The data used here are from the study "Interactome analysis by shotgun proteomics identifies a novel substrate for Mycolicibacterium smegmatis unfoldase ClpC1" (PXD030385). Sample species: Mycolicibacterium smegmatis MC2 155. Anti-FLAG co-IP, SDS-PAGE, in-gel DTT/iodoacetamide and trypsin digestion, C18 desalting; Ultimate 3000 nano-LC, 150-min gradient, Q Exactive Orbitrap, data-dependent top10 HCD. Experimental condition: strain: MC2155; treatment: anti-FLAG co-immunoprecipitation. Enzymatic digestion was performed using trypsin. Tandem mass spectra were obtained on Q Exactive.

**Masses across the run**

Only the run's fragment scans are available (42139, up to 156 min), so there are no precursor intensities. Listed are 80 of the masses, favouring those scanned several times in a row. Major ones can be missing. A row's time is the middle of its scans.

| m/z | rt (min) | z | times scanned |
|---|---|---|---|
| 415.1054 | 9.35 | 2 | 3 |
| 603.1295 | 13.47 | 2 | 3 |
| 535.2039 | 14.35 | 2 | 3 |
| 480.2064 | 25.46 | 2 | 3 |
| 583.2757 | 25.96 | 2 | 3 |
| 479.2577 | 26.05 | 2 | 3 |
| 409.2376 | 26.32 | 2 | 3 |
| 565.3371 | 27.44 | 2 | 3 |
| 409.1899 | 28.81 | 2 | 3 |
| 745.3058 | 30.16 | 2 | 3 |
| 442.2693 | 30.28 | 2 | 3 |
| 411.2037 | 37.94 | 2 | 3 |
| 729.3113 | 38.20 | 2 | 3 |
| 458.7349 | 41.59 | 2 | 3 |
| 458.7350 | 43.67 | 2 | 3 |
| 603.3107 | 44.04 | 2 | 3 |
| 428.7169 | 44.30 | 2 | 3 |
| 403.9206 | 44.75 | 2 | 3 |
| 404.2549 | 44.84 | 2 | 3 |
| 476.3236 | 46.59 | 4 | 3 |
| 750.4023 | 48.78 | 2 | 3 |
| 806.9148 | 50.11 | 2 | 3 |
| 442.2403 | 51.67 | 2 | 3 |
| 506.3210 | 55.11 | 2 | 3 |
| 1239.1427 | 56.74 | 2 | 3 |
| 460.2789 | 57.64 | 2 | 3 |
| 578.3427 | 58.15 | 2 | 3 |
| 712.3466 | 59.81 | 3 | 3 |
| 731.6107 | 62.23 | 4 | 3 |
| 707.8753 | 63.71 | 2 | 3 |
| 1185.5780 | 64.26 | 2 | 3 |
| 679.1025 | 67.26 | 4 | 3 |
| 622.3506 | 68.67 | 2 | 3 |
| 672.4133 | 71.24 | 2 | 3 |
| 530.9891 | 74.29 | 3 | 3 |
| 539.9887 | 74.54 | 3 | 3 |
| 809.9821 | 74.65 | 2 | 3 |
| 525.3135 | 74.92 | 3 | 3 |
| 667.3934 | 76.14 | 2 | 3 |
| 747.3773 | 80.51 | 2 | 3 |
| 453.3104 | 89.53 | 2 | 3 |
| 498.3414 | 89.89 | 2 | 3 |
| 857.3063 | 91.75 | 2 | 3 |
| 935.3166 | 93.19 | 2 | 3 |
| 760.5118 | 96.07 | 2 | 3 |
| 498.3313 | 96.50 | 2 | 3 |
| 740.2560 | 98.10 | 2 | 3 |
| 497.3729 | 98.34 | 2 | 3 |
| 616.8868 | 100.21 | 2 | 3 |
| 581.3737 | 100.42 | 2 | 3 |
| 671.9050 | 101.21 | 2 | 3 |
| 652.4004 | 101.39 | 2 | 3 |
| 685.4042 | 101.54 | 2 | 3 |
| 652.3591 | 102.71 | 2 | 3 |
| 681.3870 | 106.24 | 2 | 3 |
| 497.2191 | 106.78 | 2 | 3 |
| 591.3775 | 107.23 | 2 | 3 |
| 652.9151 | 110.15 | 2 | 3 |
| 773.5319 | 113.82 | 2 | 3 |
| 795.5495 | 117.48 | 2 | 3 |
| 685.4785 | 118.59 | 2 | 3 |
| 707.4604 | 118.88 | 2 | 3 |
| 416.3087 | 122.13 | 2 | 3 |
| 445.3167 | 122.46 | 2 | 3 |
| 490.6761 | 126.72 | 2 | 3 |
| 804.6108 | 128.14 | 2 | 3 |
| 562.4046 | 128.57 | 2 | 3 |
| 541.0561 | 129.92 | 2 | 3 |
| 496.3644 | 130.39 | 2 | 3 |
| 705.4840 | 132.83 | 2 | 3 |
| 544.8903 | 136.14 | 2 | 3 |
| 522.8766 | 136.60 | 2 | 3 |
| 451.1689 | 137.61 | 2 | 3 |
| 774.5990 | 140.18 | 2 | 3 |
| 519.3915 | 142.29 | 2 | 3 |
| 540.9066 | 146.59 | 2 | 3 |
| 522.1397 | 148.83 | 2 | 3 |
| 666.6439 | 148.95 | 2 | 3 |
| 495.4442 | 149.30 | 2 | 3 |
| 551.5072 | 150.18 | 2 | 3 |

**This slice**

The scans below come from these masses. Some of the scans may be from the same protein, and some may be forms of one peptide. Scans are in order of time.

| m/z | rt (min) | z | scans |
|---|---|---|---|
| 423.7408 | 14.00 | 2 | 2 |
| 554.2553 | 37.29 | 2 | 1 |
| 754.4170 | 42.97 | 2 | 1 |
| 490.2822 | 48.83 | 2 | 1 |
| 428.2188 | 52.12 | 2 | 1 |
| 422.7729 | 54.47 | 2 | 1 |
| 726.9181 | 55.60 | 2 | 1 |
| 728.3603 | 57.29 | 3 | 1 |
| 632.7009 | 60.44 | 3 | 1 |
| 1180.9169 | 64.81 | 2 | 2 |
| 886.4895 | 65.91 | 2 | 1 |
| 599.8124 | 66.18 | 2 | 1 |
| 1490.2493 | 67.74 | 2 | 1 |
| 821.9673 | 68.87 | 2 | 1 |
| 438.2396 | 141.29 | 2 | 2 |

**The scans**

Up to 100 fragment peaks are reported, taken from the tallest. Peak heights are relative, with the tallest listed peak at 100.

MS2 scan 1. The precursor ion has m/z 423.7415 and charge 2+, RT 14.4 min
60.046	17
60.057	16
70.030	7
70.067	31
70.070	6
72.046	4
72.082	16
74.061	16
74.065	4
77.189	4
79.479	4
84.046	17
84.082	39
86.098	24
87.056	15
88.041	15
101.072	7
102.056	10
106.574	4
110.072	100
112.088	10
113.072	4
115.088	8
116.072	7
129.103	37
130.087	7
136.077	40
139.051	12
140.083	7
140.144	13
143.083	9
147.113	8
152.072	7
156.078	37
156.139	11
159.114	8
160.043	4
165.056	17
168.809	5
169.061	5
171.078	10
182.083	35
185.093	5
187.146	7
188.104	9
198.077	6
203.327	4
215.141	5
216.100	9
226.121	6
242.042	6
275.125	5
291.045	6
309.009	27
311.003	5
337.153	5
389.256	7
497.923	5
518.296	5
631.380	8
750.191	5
What each peak is: y1 +K 147.113 | y3 +NK 389.256 | y4 +E 518.296 | y5 +L 631.380 | b2 +NT 216.100 | y1-H2O 129.103 | y1-NH3 130.087 | a1 87.056 | a2 188.104 | Imm-T 74.061 | Imm-E-H2O 84.046 | Imm-K-NH3 84.082 | Imm-L/I 86.098 | Imm-E 102.056
Call: NTLENKK (prob. 0.90)

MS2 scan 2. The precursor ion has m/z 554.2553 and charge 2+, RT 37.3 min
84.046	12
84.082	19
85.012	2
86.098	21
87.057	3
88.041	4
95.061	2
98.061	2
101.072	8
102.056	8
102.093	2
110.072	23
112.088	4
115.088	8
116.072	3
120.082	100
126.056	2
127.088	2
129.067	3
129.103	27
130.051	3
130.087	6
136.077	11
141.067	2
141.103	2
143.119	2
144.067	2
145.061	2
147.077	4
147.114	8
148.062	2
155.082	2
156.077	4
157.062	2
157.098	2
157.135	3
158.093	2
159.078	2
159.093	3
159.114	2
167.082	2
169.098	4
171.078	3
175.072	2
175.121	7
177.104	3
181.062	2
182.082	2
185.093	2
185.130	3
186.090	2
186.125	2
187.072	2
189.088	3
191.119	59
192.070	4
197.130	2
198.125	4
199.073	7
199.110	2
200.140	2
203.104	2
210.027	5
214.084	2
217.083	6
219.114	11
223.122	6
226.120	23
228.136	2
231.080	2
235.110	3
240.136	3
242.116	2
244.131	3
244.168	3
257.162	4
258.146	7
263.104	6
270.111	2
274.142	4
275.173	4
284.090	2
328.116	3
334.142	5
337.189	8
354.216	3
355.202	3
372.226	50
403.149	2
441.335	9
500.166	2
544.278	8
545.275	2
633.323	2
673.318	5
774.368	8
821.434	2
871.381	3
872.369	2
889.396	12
What each peak is: y1 +K 147.114 | y2 +Q 275.173 | y3 +P 372.226 | y5 +GD 544.278 | y6 +E 673.318 | y7 +T 774.368 | y8 +D 889.396 | b2 +AF 219.114 | b3 +D 334.142 | y1-H2O 129.103 | y1-NH3 130.087 | y2-H2O 257.162 | y2-NH3 258.146 | y3-H2O 354.216 | y3-NH3 355.202 | y8-H2O 871.381 | y8-NH3 872.369 | a2 191.119 | int EG-CO 159.078 | int EG 187.072 | int DT-CO 189.088 | int PQ-CO 198.125 | int DT-H2O 199.073 | int DT 217.083 | int PQ 226.120 | int FD-CO 235.110 | int FD 263.104 | int GDP 270.111 | int DTEG 403.149 | Imm-E-H2O 84.046 | Imm-K-NH3 84.082 | Imm-D 88.041 | Imm-Q 101.072 | Imm-E 102.056 | Imm-F 120.082
Call: AFDTEGDPQK (prob. 0.99)

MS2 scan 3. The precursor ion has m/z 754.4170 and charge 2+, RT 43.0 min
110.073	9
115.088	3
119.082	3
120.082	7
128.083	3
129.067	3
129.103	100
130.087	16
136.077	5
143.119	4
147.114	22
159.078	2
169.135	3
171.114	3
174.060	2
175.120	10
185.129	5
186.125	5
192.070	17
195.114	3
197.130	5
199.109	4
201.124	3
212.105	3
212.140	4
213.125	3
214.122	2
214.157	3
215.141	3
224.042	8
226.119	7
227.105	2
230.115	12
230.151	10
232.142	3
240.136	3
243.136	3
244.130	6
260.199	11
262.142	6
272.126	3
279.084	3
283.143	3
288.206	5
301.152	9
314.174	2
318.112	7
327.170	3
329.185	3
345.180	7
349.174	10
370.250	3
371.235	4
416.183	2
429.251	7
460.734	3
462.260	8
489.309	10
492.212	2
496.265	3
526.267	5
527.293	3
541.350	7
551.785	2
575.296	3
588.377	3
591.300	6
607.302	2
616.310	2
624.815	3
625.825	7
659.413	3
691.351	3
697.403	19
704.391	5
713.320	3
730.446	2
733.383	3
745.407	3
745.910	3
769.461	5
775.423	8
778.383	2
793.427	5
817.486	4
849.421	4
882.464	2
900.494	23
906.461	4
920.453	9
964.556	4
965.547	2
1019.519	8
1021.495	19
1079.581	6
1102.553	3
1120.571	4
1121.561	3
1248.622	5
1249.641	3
What each peak is: y1 +K 147.114 | y2 +I 260.199 | y4 +TQ 489.309 | y5 +V 588.377 | y6 +A 659.413 | y7 +A 730.446 | y8 +S 817.486 | y9 +F 964.556 | y10 +D 1079.581 | b2 +KG 186.125 | b3 +D 301.152 | b4 +K 429.251 | b6 +DF 691.351 | b7 +S 778.383 | b8 +A 849.421 | b9 +A 920.453 | b9²⁺ 460.734 | b10 +V 1019.519 | b11 +T 1120.571 | b12 +Q 1248.622 | b12²⁺ 624.815 | y1-H2O 129.103 | y1-NH3 130.087 | y3-H2O 370.250 | y3-NH3 371.235 | b3-H2O 283.143 | b5-H2O 526.267 | b11-H2O 1102.553 | b11-H2O²⁺ 551.785 | b12-NH3²⁺ 616.310 | prec-H2O²⁺ 745.407 | prec-NH3²⁺ 745.910 | int SAA-H2O 212.105 | int SAA 230.115 | int VTQ 329.185 | int GDKD 416.183 | Imm-F 120.082
Call: KGDKDFSAAVTQIK (prob. 0.99)

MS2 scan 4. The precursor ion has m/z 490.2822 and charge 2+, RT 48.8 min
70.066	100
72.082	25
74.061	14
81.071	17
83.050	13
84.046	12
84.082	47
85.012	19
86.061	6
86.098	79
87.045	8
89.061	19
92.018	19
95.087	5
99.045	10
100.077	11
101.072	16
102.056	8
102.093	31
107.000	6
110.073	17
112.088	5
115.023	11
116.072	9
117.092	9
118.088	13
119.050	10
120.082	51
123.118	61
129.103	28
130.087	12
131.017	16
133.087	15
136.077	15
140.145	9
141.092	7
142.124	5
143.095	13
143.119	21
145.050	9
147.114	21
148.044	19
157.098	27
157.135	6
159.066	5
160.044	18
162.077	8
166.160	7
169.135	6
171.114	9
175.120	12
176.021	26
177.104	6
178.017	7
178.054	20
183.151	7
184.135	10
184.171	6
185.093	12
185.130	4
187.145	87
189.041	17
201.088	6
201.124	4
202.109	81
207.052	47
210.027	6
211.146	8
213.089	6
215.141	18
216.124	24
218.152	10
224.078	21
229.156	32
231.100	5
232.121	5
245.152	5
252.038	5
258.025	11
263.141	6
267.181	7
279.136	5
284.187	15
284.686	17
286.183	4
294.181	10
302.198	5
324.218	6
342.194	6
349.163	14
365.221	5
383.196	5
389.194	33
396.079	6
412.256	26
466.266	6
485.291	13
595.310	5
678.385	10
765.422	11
What each peak is: y1 +K 147.114 | y2 +A 218.152 | y3 +F 365.221 | y4 +T 466.266 | y5 +E 595.310 | y7 +AV 765.422 | b2 +TL 215.141 | y1-H2O 129.103 | y1-NH3 130.087 | y2-NH3 201.124 | a1 74.061 | a2 187.145 | Imm-V 72.082 | Imm-E-H2O 84.046 | Imm-K-NH3 84.082 | Imm-L/I 86.098 | Imm-E 102.056 | Imm-F 120.082
Call: TLAVETFAK (prob. 0.99)

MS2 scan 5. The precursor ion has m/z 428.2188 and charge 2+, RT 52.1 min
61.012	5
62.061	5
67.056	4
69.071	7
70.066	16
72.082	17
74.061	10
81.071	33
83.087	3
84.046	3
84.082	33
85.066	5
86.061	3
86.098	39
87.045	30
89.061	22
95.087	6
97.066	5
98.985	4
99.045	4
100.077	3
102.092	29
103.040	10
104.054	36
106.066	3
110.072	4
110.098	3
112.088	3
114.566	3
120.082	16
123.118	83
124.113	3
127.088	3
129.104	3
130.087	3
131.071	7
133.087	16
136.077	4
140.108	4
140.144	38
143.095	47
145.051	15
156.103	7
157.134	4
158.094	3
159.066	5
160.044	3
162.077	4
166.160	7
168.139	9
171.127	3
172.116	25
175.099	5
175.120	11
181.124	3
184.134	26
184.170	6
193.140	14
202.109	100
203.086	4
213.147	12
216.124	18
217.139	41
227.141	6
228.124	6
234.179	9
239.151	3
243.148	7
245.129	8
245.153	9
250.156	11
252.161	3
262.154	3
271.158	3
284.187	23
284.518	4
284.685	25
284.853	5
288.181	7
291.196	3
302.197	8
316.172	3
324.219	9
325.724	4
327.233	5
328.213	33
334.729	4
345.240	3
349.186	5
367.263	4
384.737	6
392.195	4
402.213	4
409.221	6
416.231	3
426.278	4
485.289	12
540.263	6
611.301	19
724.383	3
What each peak is: y1 +R 175.120 | y2 +S 262.154 | y3 +F 409.221 | y4 +M 540.263 | y5 +A 611.301 | y6 +L 724.383 | b2 +ML 245.129 | b3 +A 316.172 | y1-NH3 158.094 | y3-NH3 392.195 | a2 217.139 | Imm-L/I 86.098 | Imm-M 104.054 | Imm-R-NH3 112.088 | Imm-F 120.082
Call: MLAMFSR (prob. 0.99)

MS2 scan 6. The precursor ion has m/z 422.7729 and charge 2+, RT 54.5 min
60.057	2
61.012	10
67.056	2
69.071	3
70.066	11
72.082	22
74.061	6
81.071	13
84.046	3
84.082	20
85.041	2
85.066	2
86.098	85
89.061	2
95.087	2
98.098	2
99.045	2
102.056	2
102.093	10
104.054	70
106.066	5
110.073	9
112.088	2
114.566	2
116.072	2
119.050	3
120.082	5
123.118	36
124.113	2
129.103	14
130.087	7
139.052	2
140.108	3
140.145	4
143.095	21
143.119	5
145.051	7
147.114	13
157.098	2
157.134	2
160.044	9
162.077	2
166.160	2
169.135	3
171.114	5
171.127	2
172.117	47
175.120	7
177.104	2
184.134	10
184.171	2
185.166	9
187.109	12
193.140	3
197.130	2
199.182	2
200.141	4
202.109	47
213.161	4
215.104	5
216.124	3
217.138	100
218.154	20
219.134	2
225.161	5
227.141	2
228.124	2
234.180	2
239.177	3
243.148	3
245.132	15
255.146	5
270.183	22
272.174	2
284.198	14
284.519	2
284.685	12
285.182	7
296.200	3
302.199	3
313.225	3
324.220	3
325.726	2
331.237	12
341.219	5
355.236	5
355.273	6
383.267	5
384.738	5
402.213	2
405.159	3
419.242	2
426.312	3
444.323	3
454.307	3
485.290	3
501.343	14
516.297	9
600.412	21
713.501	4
What each peak is: y1 +K 147.114 | y2 +A 218.154 | y3 +L 331.237 | y4 +L 444.323 | y5 +G 501.343 | y6 +V 600.412 | y7 +L 713.501 | b2 +ML 245.132 | y1-H2O 129.103 | y1-NH3 130.087 | y2-H2O 200.141 | y3-H2O 313.225 | y4-H2O 426.312 | a2 217.138 | int GL-CO 143.119 | int VG 157.098 | int GL 171.114 | int LV-CO 185.166 | int LV 213.161 | int LVG 270.183 | int GLL 284.198 | int GLLA 355.236 | int LVGL 383.267 | Imm-V 72.082 | Imm-K-NH3 84.082 | Imm-L/I 86.098 | Imm-M 104.054
Call: MLVGLLAK (prob. 0.99)

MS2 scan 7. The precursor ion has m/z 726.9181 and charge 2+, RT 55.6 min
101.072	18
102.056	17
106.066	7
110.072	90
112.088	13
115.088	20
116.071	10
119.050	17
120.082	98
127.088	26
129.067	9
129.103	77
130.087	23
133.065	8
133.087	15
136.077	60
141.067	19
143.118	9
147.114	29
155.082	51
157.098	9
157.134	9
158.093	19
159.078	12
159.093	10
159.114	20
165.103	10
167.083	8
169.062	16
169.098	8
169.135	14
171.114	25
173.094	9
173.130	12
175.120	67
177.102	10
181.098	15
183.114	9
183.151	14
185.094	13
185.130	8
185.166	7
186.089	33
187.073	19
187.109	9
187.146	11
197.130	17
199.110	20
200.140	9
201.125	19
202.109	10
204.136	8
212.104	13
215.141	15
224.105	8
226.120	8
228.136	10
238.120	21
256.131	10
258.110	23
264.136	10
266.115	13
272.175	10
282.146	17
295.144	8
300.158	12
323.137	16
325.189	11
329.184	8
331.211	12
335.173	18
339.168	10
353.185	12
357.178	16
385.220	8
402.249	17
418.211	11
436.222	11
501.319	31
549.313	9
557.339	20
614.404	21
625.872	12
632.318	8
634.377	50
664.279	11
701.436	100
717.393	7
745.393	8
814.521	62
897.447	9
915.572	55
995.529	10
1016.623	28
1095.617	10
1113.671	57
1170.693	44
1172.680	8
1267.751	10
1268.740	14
What each peak is: y1 +R 175.120 | y3 +GV 331.211 | y4 +A 402.249 | y5 +V 501.319 | y6 +L 614.404 | y7 +S 701.436 | y8 +I 814.521 | y9 +T 915.572 | y10 +T 1016.623 | y11 +P 1113.671 | y11²⁺ 557.339 | y12 +G 1170.693 | y13 +P 1267.751 | y13²⁺ 634.377 | b2 +AN 186.089 | y4-NH3 385.220 | b2-NH3 169.062 | b3-NH3 266.115 | b4-NH3 323.137 | a2 158.093 | int VAG 228.136 | int GPT-H2O 238.120 | int GPT 256.131 | int PTT-H2O 282.146 | int PTT 300.158 | int PGPT 353.185 | int GPTT 357.178 | Imm-R-NH3 112.088
Call: ANPGPTTISLVAGVR (prob. 0.99)

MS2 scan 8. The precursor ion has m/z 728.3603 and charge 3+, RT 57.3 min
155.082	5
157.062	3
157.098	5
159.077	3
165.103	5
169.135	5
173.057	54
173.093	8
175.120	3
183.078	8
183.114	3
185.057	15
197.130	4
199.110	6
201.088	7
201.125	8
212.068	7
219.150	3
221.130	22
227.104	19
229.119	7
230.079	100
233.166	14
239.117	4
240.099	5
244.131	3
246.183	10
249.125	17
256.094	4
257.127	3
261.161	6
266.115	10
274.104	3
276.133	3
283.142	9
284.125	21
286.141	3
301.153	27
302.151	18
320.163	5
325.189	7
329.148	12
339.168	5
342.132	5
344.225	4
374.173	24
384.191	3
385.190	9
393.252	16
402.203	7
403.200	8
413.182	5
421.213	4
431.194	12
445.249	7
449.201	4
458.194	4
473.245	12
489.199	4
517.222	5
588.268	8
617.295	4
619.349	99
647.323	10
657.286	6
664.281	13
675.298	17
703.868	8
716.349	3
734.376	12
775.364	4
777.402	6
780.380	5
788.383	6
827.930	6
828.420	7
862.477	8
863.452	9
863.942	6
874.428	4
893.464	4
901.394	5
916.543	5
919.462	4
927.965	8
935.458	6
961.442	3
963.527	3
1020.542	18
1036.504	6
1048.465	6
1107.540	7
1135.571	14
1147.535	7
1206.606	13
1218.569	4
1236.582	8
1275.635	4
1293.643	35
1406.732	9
What each peak is: y2 +VK 246.183 | y3 +F 393.252 | y3²⁺ 197.130 | y5 +PE 619.349 | y6 +D 734.376 | y7 +K 862.477 | y8 +T 963.527 | y9 +G 1020.542 | y10 +D 1135.571 | y11 +A 1206.606 | y12 +S 1293.643 | y12²⁺ 647.323 | y13 +I 1406.732 | y13²⁺ 703.868 | y14²⁺ +F 777.402 | y15²⁺ +T 827.930 | y16²⁺ +A 863.452 | y17²⁺ +E 927.965 | b2 +DG 173.057 | b3 +G 230.079 | b4 +V 329.148 | b5 +E 458.194 | y12-H2O 1275.635 | y17-NH3²⁺ 919.462 | b3-H2O 212.068 | b15-H2O²⁺ 716.349 | a4 301.153 | int AT-H2O 155.082 | int GV 157.098 | int SA 159.077 | int AT 173.093 | int EA-H2O 183.078 | int IS-H2O 183.114 | int PE-CO 199.110 | int EA 201.088 | int IS 201.125 | int TF-CO 221.130 | int PE 227.104 | int VE 229.119 | int FI-CO 233.166 | int KD 244.131 | int TF 249.125 | int SAD-H2O 256.094 | int FI 261.161 | int SAD 274.104 | int GVE 286.141 | int ATF-H2O 302.151 | int ATF 320.163 | int DPE 342.132 | int PEF 374.173 | int DGTK 402.203 | int PEFV 473.245 | int DPEF 489.199
Call: DGGVEATFISADGTKDPEFVK (prob. 0.99)

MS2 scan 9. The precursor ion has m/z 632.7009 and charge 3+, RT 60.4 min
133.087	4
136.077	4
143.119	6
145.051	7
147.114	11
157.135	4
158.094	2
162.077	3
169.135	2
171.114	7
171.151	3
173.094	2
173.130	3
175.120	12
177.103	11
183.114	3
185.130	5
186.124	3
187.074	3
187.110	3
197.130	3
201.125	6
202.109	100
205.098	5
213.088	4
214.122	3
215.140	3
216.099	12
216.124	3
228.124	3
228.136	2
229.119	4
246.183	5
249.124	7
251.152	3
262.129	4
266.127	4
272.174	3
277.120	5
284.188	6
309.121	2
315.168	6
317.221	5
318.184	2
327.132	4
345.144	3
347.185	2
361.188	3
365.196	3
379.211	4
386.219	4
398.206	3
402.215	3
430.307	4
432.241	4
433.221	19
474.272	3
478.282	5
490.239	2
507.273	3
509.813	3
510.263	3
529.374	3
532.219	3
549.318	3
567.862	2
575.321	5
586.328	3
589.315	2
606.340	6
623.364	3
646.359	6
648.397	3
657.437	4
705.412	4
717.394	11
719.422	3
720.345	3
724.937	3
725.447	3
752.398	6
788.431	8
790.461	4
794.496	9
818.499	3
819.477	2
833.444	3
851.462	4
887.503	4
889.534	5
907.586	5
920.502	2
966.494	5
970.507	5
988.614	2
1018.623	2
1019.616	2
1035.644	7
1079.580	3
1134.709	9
What each peak is: y1 +K 147.114 | y2 +V 246.183 | y3 +A 317.221 | y4 +L 430.307 | y5 +V 529.374 | y6 +Q 657.437 | y7 +H 794.496 | y8 +L 907.586 | y9 +Q 1035.644 | y10 +V 1134.709 | y10²⁺ 567.862 | y13²⁺ +TNV 724.937 | b2 +LG 171.114 | b3 +F 318.184 | y9-NH3 1018.623 | y9-NH3²⁺ 509.813 | b9-H2O 970.507 | a2 143.119
Call: LGFETNVVQLHQVLAVK at M+1 (prob. 0.99)

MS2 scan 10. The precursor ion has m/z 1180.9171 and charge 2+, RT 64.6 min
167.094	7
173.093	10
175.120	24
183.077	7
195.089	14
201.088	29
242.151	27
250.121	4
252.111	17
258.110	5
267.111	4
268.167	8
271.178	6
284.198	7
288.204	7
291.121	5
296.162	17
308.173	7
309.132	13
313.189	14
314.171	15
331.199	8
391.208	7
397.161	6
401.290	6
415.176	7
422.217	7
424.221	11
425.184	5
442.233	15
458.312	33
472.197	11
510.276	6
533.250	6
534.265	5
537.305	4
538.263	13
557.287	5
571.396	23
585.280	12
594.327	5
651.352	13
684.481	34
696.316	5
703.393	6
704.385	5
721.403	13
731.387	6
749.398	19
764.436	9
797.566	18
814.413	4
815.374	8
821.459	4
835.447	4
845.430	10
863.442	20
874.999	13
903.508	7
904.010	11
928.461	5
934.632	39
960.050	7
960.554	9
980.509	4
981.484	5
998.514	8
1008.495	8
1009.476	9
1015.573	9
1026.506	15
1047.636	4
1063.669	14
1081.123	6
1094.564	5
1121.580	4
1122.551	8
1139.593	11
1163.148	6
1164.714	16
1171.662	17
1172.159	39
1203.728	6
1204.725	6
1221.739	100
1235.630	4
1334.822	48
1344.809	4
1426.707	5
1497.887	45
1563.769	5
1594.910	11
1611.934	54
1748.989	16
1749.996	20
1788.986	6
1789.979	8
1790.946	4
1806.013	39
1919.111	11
What each peak is: no ion series assigned
Call: unassigned

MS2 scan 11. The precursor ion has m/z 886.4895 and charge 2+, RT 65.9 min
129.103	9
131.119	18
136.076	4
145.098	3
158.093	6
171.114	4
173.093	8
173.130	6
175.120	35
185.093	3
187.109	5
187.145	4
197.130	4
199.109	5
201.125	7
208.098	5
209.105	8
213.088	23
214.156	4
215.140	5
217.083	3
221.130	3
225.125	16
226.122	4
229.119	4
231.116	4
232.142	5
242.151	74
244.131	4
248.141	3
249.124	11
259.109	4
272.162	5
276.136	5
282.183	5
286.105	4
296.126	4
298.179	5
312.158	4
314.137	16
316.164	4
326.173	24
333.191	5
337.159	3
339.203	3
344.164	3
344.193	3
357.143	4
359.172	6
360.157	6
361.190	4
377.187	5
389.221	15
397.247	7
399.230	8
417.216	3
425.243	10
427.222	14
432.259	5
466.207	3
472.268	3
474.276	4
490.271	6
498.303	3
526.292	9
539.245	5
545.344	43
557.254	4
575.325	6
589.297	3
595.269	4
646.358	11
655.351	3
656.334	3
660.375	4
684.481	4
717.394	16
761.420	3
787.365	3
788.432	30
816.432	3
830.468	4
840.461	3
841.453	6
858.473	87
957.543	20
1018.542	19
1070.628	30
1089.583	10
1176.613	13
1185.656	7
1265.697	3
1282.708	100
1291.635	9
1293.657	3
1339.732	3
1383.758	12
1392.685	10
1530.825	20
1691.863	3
What each peak is: y1 +R 175.120 | y3 +GT 333.191 | y4 +V 432.259 | y5 +I 545.344 | y6 +D 660.375 | y7 +T 761.420 | y8 +P 858.473 | y9 +V 957.543 | y10 +L 1070.628 | y11 +D 1185.656 | y12 +P 1282.708 | y13 +T 1383.758 | y14 +F 1530.825 | b2 +IQ 242.151 | b3 +F 389.221 | b4 +T 490.271 | y1-NH3 158.093 | y3-NH3 316.164 | y8-H2O 840.461 | y8-NH3 841.453 | b2-NH3 225.125 | a2 214.156 | int TP-CO 171.114 | int PD-CO 185.093 | int VP 197.130 | int TP 199.109 | int DL-CO 201.125 | int PD 213.088 | int TD 217.083 | int FT-CO 221.130 | int DL 229.119 | int FT-H2O 231.116 | int QF-CO 248.141 | int FT 249.124 | int QF 276.136 | int TPD-H2O 296.126 | int VPT 298.179 | int TPD 314.137 | int PDL 326.173 | int QFT-H2O 359.172 | int QFT 377.187 | int PDLV 425.243 | int TPDL 427.222 | int PTDIV 526.292
Call: IQFTPDLVPTDIVGTR (prob. 0.99)

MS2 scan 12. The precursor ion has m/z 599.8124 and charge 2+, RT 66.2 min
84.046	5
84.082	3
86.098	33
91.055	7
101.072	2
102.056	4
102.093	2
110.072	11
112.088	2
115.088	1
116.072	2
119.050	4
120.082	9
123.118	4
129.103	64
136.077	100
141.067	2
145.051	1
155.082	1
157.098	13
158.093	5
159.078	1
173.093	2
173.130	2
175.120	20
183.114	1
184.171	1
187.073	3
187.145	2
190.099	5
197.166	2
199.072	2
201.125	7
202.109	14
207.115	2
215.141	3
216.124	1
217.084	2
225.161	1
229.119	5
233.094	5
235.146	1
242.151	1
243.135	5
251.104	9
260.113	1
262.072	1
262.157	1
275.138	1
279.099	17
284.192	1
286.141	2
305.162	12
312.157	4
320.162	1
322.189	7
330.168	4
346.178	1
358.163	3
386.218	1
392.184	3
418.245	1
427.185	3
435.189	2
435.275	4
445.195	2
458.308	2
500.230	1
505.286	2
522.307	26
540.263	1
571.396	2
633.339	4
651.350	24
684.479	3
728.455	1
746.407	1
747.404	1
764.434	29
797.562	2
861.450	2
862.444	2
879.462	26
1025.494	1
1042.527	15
What each peak is: y1 +R 175.120 | y2 +F 322.189 | y3 +I 435.275 | y4 +S 522.307 | y5 +E 651.350 | y6 +L 764.434 | y7 +D 879.462 | y8 +Y 1042.527 | b2 +GV 157.098 | b3 +Y 320.162 | b4 +D 435.189 | y1-NH3 158.093 | y2-NH3 305.162 | y3-NH3 418.245 | y5-H2O 633.339 | y6-NH3 747.404 | y7-H2O 861.450 | y8-NH3 1025.494 | a2 129.103 | int SI-CO 173.130 | int SI-H2O 183.114 | int ES-H2O 199.072 | int SI 201.125 | int LE-CO 215.141 | int ES 217.084 | int DL 229.119 | int LE 243.135 | int YD-CO 251.104 | int YD 279.099 | int LES-H2O 312.157 | int LES 330.168 | int DLE 358.163 | int YDL 392.184 | int DLES 445.195 | Imm-E-H2O 84.046 | Imm-L/I 86.098 | Imm-E 102.056 | Imm-R-NH3 112.088 | Imm-F 120.082 | Imm-Y 136.077
Call: GVYDLESIFR (prob. 0.99)

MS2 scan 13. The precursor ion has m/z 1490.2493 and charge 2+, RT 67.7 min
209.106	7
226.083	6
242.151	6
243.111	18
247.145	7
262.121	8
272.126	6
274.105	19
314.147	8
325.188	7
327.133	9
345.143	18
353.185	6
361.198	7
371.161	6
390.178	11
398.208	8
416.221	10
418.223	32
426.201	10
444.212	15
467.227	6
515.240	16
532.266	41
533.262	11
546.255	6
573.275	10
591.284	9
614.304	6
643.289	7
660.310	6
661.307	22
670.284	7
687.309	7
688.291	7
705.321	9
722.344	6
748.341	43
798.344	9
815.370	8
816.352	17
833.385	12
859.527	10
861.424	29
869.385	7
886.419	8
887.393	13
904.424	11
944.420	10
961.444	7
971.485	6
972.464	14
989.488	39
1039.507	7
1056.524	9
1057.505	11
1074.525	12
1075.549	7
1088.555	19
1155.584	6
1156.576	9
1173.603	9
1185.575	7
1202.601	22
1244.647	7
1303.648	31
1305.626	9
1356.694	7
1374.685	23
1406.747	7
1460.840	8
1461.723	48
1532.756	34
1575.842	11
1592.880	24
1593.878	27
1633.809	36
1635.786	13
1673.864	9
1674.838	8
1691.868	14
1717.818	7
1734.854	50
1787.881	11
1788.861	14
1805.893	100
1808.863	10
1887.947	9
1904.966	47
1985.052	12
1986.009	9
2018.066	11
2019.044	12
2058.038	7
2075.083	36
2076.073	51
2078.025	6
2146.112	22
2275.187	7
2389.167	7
What each peak is: y2 +WR 361.198 | y3 +G 418.223 | y4 +N 532.266 | y5 +E 661.307 | y6 +S 748.341 | y7 +L 861.424 | y8 +Q 989.488 | y9 +V 1088.555 | y10 +N 1202.601 | y11 +T 1303.648 | y12 +A 1374.685 | y13 +S 1461.723 | y14 +A 1532.756 | y15 +T 1633.809 | y16 +T 1734.854 | y17 +A 1805.893 | y18 +V 1904.966 | y19 +L 2018.066 | y20 +G 2075.083 | y21 +A 2146.112 | b4 345.143 | b5 +V 444.212 | b6 +F 591.284 | b7 +N 705.321 | b8 +Q 833.385 | b9 +A 904.424 | b10 +G 961.444 | b11 +L 1074.525 | b12 +V 1173.603 | b13 +A 1244.647 | y4-NH3 515.240 | y8-H2O 971.485 | y8-NH3 972.464 | y10-NH3 1185.575 | y16-NH3 1717.818 | y17-H2O 1787.881 | y17-NH3 1788.861 | y18-NH3 1887.947 | y20-NH3 2058.038 | b4-H2O 327.133 | b5-H2O 426.201 | b6-H2O 573.275 | b7-H2O 687.309 | b7-NH3 688.291 | b8-H2O 815.370 | b8-NH3 816.352 | b9-H2O 886.419 | b9-NH3 887.393 | b10-NH3 944.420 | b11-H2O 1056.524 | b11-NH3 1057.505 | b12-H2O 1155.584 | b12-NH3 1156.576 | int QL 242.151 | int NQ 243.111 | int VF 247.145 | int FN 262.121 | int GDV 272.126 | int TGD 274.105 | int NQA 314.147 | int FNQ 390.178 | y20 iso1 2076.073
Call: ATGDVFNQAGLVATTASATNVQLSENGWR at M+1 (prob. 0.99)

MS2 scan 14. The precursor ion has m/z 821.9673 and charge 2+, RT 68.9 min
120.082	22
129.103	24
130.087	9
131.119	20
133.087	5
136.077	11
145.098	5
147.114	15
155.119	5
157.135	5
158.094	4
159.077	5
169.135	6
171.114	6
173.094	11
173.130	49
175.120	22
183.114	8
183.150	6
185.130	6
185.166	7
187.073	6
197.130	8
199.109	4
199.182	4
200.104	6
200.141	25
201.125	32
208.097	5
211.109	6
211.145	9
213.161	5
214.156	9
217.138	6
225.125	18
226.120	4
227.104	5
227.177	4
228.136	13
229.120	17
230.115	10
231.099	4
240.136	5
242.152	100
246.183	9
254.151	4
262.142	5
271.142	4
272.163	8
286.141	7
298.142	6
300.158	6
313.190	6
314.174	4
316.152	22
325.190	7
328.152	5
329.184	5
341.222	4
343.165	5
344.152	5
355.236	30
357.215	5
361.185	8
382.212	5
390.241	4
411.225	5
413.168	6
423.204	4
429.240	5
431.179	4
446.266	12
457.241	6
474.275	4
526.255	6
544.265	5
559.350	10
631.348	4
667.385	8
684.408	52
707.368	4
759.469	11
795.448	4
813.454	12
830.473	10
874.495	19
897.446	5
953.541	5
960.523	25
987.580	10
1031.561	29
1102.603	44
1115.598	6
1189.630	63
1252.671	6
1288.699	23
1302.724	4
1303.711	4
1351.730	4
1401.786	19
What each peak is: y1 +R 175.120 | y3 +GE 361.185 | y4 +L 474.275 | y6 +PL 684.408 | y7 +E 813.454 | y8 +F 960.523 | y9 +A 1031.561 | y10 +A 1102.603 | y11 +S 1189.630 | y12 +V 1288.699 | y13 +L 1401.786 | b2 +LQ 242.152 | b3 +L 355.236 | y1-NH3 158.094 | y4-NH3 457.241 | y6-NH3 667.385 | y7-H2O 795.448 | b2-NH3 225.125 | a2 214.156 | int SA 159.077 | int LG 171.114 | int PL-CO 183.150 | int LV-CO 185.166 | int GE 187.073 | int EP-CO 199.109 | int LL-CO 199.182 | int PL 211.145 | int LV 213.161 | int EP 227.104 | int LL 227.177 | int SAA 230.115 | int LGE 300.158 | int VSAA 329.184 | int QLV 341.222 | Imm-F 120.082
Call: LQLVSAAFEPLLGER (prob. 0.99)

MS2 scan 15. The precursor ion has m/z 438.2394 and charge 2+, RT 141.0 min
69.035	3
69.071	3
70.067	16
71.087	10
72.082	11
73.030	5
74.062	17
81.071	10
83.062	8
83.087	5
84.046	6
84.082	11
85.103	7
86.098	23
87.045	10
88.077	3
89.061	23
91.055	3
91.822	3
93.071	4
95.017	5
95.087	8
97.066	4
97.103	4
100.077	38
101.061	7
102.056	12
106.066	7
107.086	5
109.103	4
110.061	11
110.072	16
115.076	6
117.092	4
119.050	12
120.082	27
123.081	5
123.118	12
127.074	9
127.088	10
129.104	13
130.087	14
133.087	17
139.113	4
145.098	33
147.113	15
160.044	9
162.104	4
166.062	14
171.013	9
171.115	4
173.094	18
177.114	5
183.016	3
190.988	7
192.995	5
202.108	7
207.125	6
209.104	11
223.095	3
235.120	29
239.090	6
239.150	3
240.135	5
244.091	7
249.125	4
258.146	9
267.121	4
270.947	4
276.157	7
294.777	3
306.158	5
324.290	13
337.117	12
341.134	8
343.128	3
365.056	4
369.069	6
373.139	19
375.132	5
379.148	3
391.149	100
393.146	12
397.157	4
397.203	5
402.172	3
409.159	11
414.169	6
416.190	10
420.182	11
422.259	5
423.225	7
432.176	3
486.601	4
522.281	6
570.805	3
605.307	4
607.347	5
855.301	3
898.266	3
What each peak is: no ion series assigned
Call: not identified

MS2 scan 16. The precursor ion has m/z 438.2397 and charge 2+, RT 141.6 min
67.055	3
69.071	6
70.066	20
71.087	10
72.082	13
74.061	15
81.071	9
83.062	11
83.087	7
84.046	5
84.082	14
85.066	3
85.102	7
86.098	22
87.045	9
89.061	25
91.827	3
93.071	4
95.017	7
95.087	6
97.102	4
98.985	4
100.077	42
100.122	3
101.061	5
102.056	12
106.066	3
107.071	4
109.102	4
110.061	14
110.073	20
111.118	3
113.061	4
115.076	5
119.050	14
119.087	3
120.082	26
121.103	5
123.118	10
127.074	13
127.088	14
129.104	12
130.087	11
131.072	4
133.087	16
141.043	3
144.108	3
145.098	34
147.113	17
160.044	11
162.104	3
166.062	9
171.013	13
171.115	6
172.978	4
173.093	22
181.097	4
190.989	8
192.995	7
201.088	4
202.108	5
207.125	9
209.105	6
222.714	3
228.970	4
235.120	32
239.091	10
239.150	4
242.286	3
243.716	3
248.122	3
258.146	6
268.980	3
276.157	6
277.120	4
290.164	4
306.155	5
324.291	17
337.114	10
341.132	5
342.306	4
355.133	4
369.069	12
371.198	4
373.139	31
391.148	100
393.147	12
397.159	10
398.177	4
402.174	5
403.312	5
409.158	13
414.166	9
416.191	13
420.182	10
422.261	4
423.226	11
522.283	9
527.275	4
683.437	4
What each peak is: no ion series assigned
Call: none found

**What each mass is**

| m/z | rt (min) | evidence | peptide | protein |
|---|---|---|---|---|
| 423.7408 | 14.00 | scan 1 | NTLENKK | Extracellular ligand-binding receptor (I7G1I1) |
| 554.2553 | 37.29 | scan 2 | AFDTEGDPQK | Extracellular ligand-binding receptor (I7G1I1) |
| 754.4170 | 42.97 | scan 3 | KGDKDFSAAVTQIK | Extracellular ligand-binding receptor (I7G1I1) |
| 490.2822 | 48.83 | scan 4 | TLAVETFAK | AAA_3 ATPase associated with various cellular activities (I7FDE1) |
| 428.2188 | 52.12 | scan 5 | MLAMFSR | NAD(P) transhydrogenase subunit alpha (I7FCH0) |
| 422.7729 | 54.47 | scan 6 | MLVGLLAK | AAA_3 ATPase associated with various cellular activities (I7FDE1) |
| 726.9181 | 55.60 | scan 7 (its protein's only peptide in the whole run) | ANPGPTTISLVAGVR | Hydrolase (A0QQM2) (rests on one peptide) |
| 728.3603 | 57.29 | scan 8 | DGGVEATFISADGTKDPEFVK | Extracellular ligand-binding receptor (I7G1I1) |
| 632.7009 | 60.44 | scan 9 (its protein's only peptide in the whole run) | LGFETNVVQLHQVLAVK at M+1 | Cyclopropane fatty-acyl-phospholipid synthase (I7FML1) (rests on one peptide) |
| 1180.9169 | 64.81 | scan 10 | unassigned | - |
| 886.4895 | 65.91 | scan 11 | IQFTPDLVPTDIVGTR | AAA_3 ATPase associated with various cellular activities (I7FDE1) |
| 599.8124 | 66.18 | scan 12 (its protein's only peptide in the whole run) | GVYDLESIFR | Cytosine/purine/uracil/thiamine/allantoin permease family protein (A0QT21) (rests on one peptide) |
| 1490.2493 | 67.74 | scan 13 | ATGDVFNQAGLVATTASATNVQLSENGWR at M+1 | Extracellular ligand-binding receptor (I7G1I1) |
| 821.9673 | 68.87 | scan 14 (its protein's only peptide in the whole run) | LQLVSAAFEPLLGER | Choline/carnitine/betaine transporter (I7F9R6) (rests on one peptide) |
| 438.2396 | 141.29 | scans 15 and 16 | unassigned | - |

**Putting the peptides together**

- Scans 1, 2, 3, 8 and 13: 5 peptides of Extracellular ligand-binding receptor (MSMEI_3164, I7G1I1). These scans cover residues 119-128, 156-184, 206-212, 248-261 and 286-306 of its 403 residues.
- Scans 4, 6 and 11: 3 peptides of AAA_3 ATPase associated with various cellular activities (MSMEI_3066, I7FDE1). These scans cover residues 73-80, 94-102 and 111-126 of its 387 residues.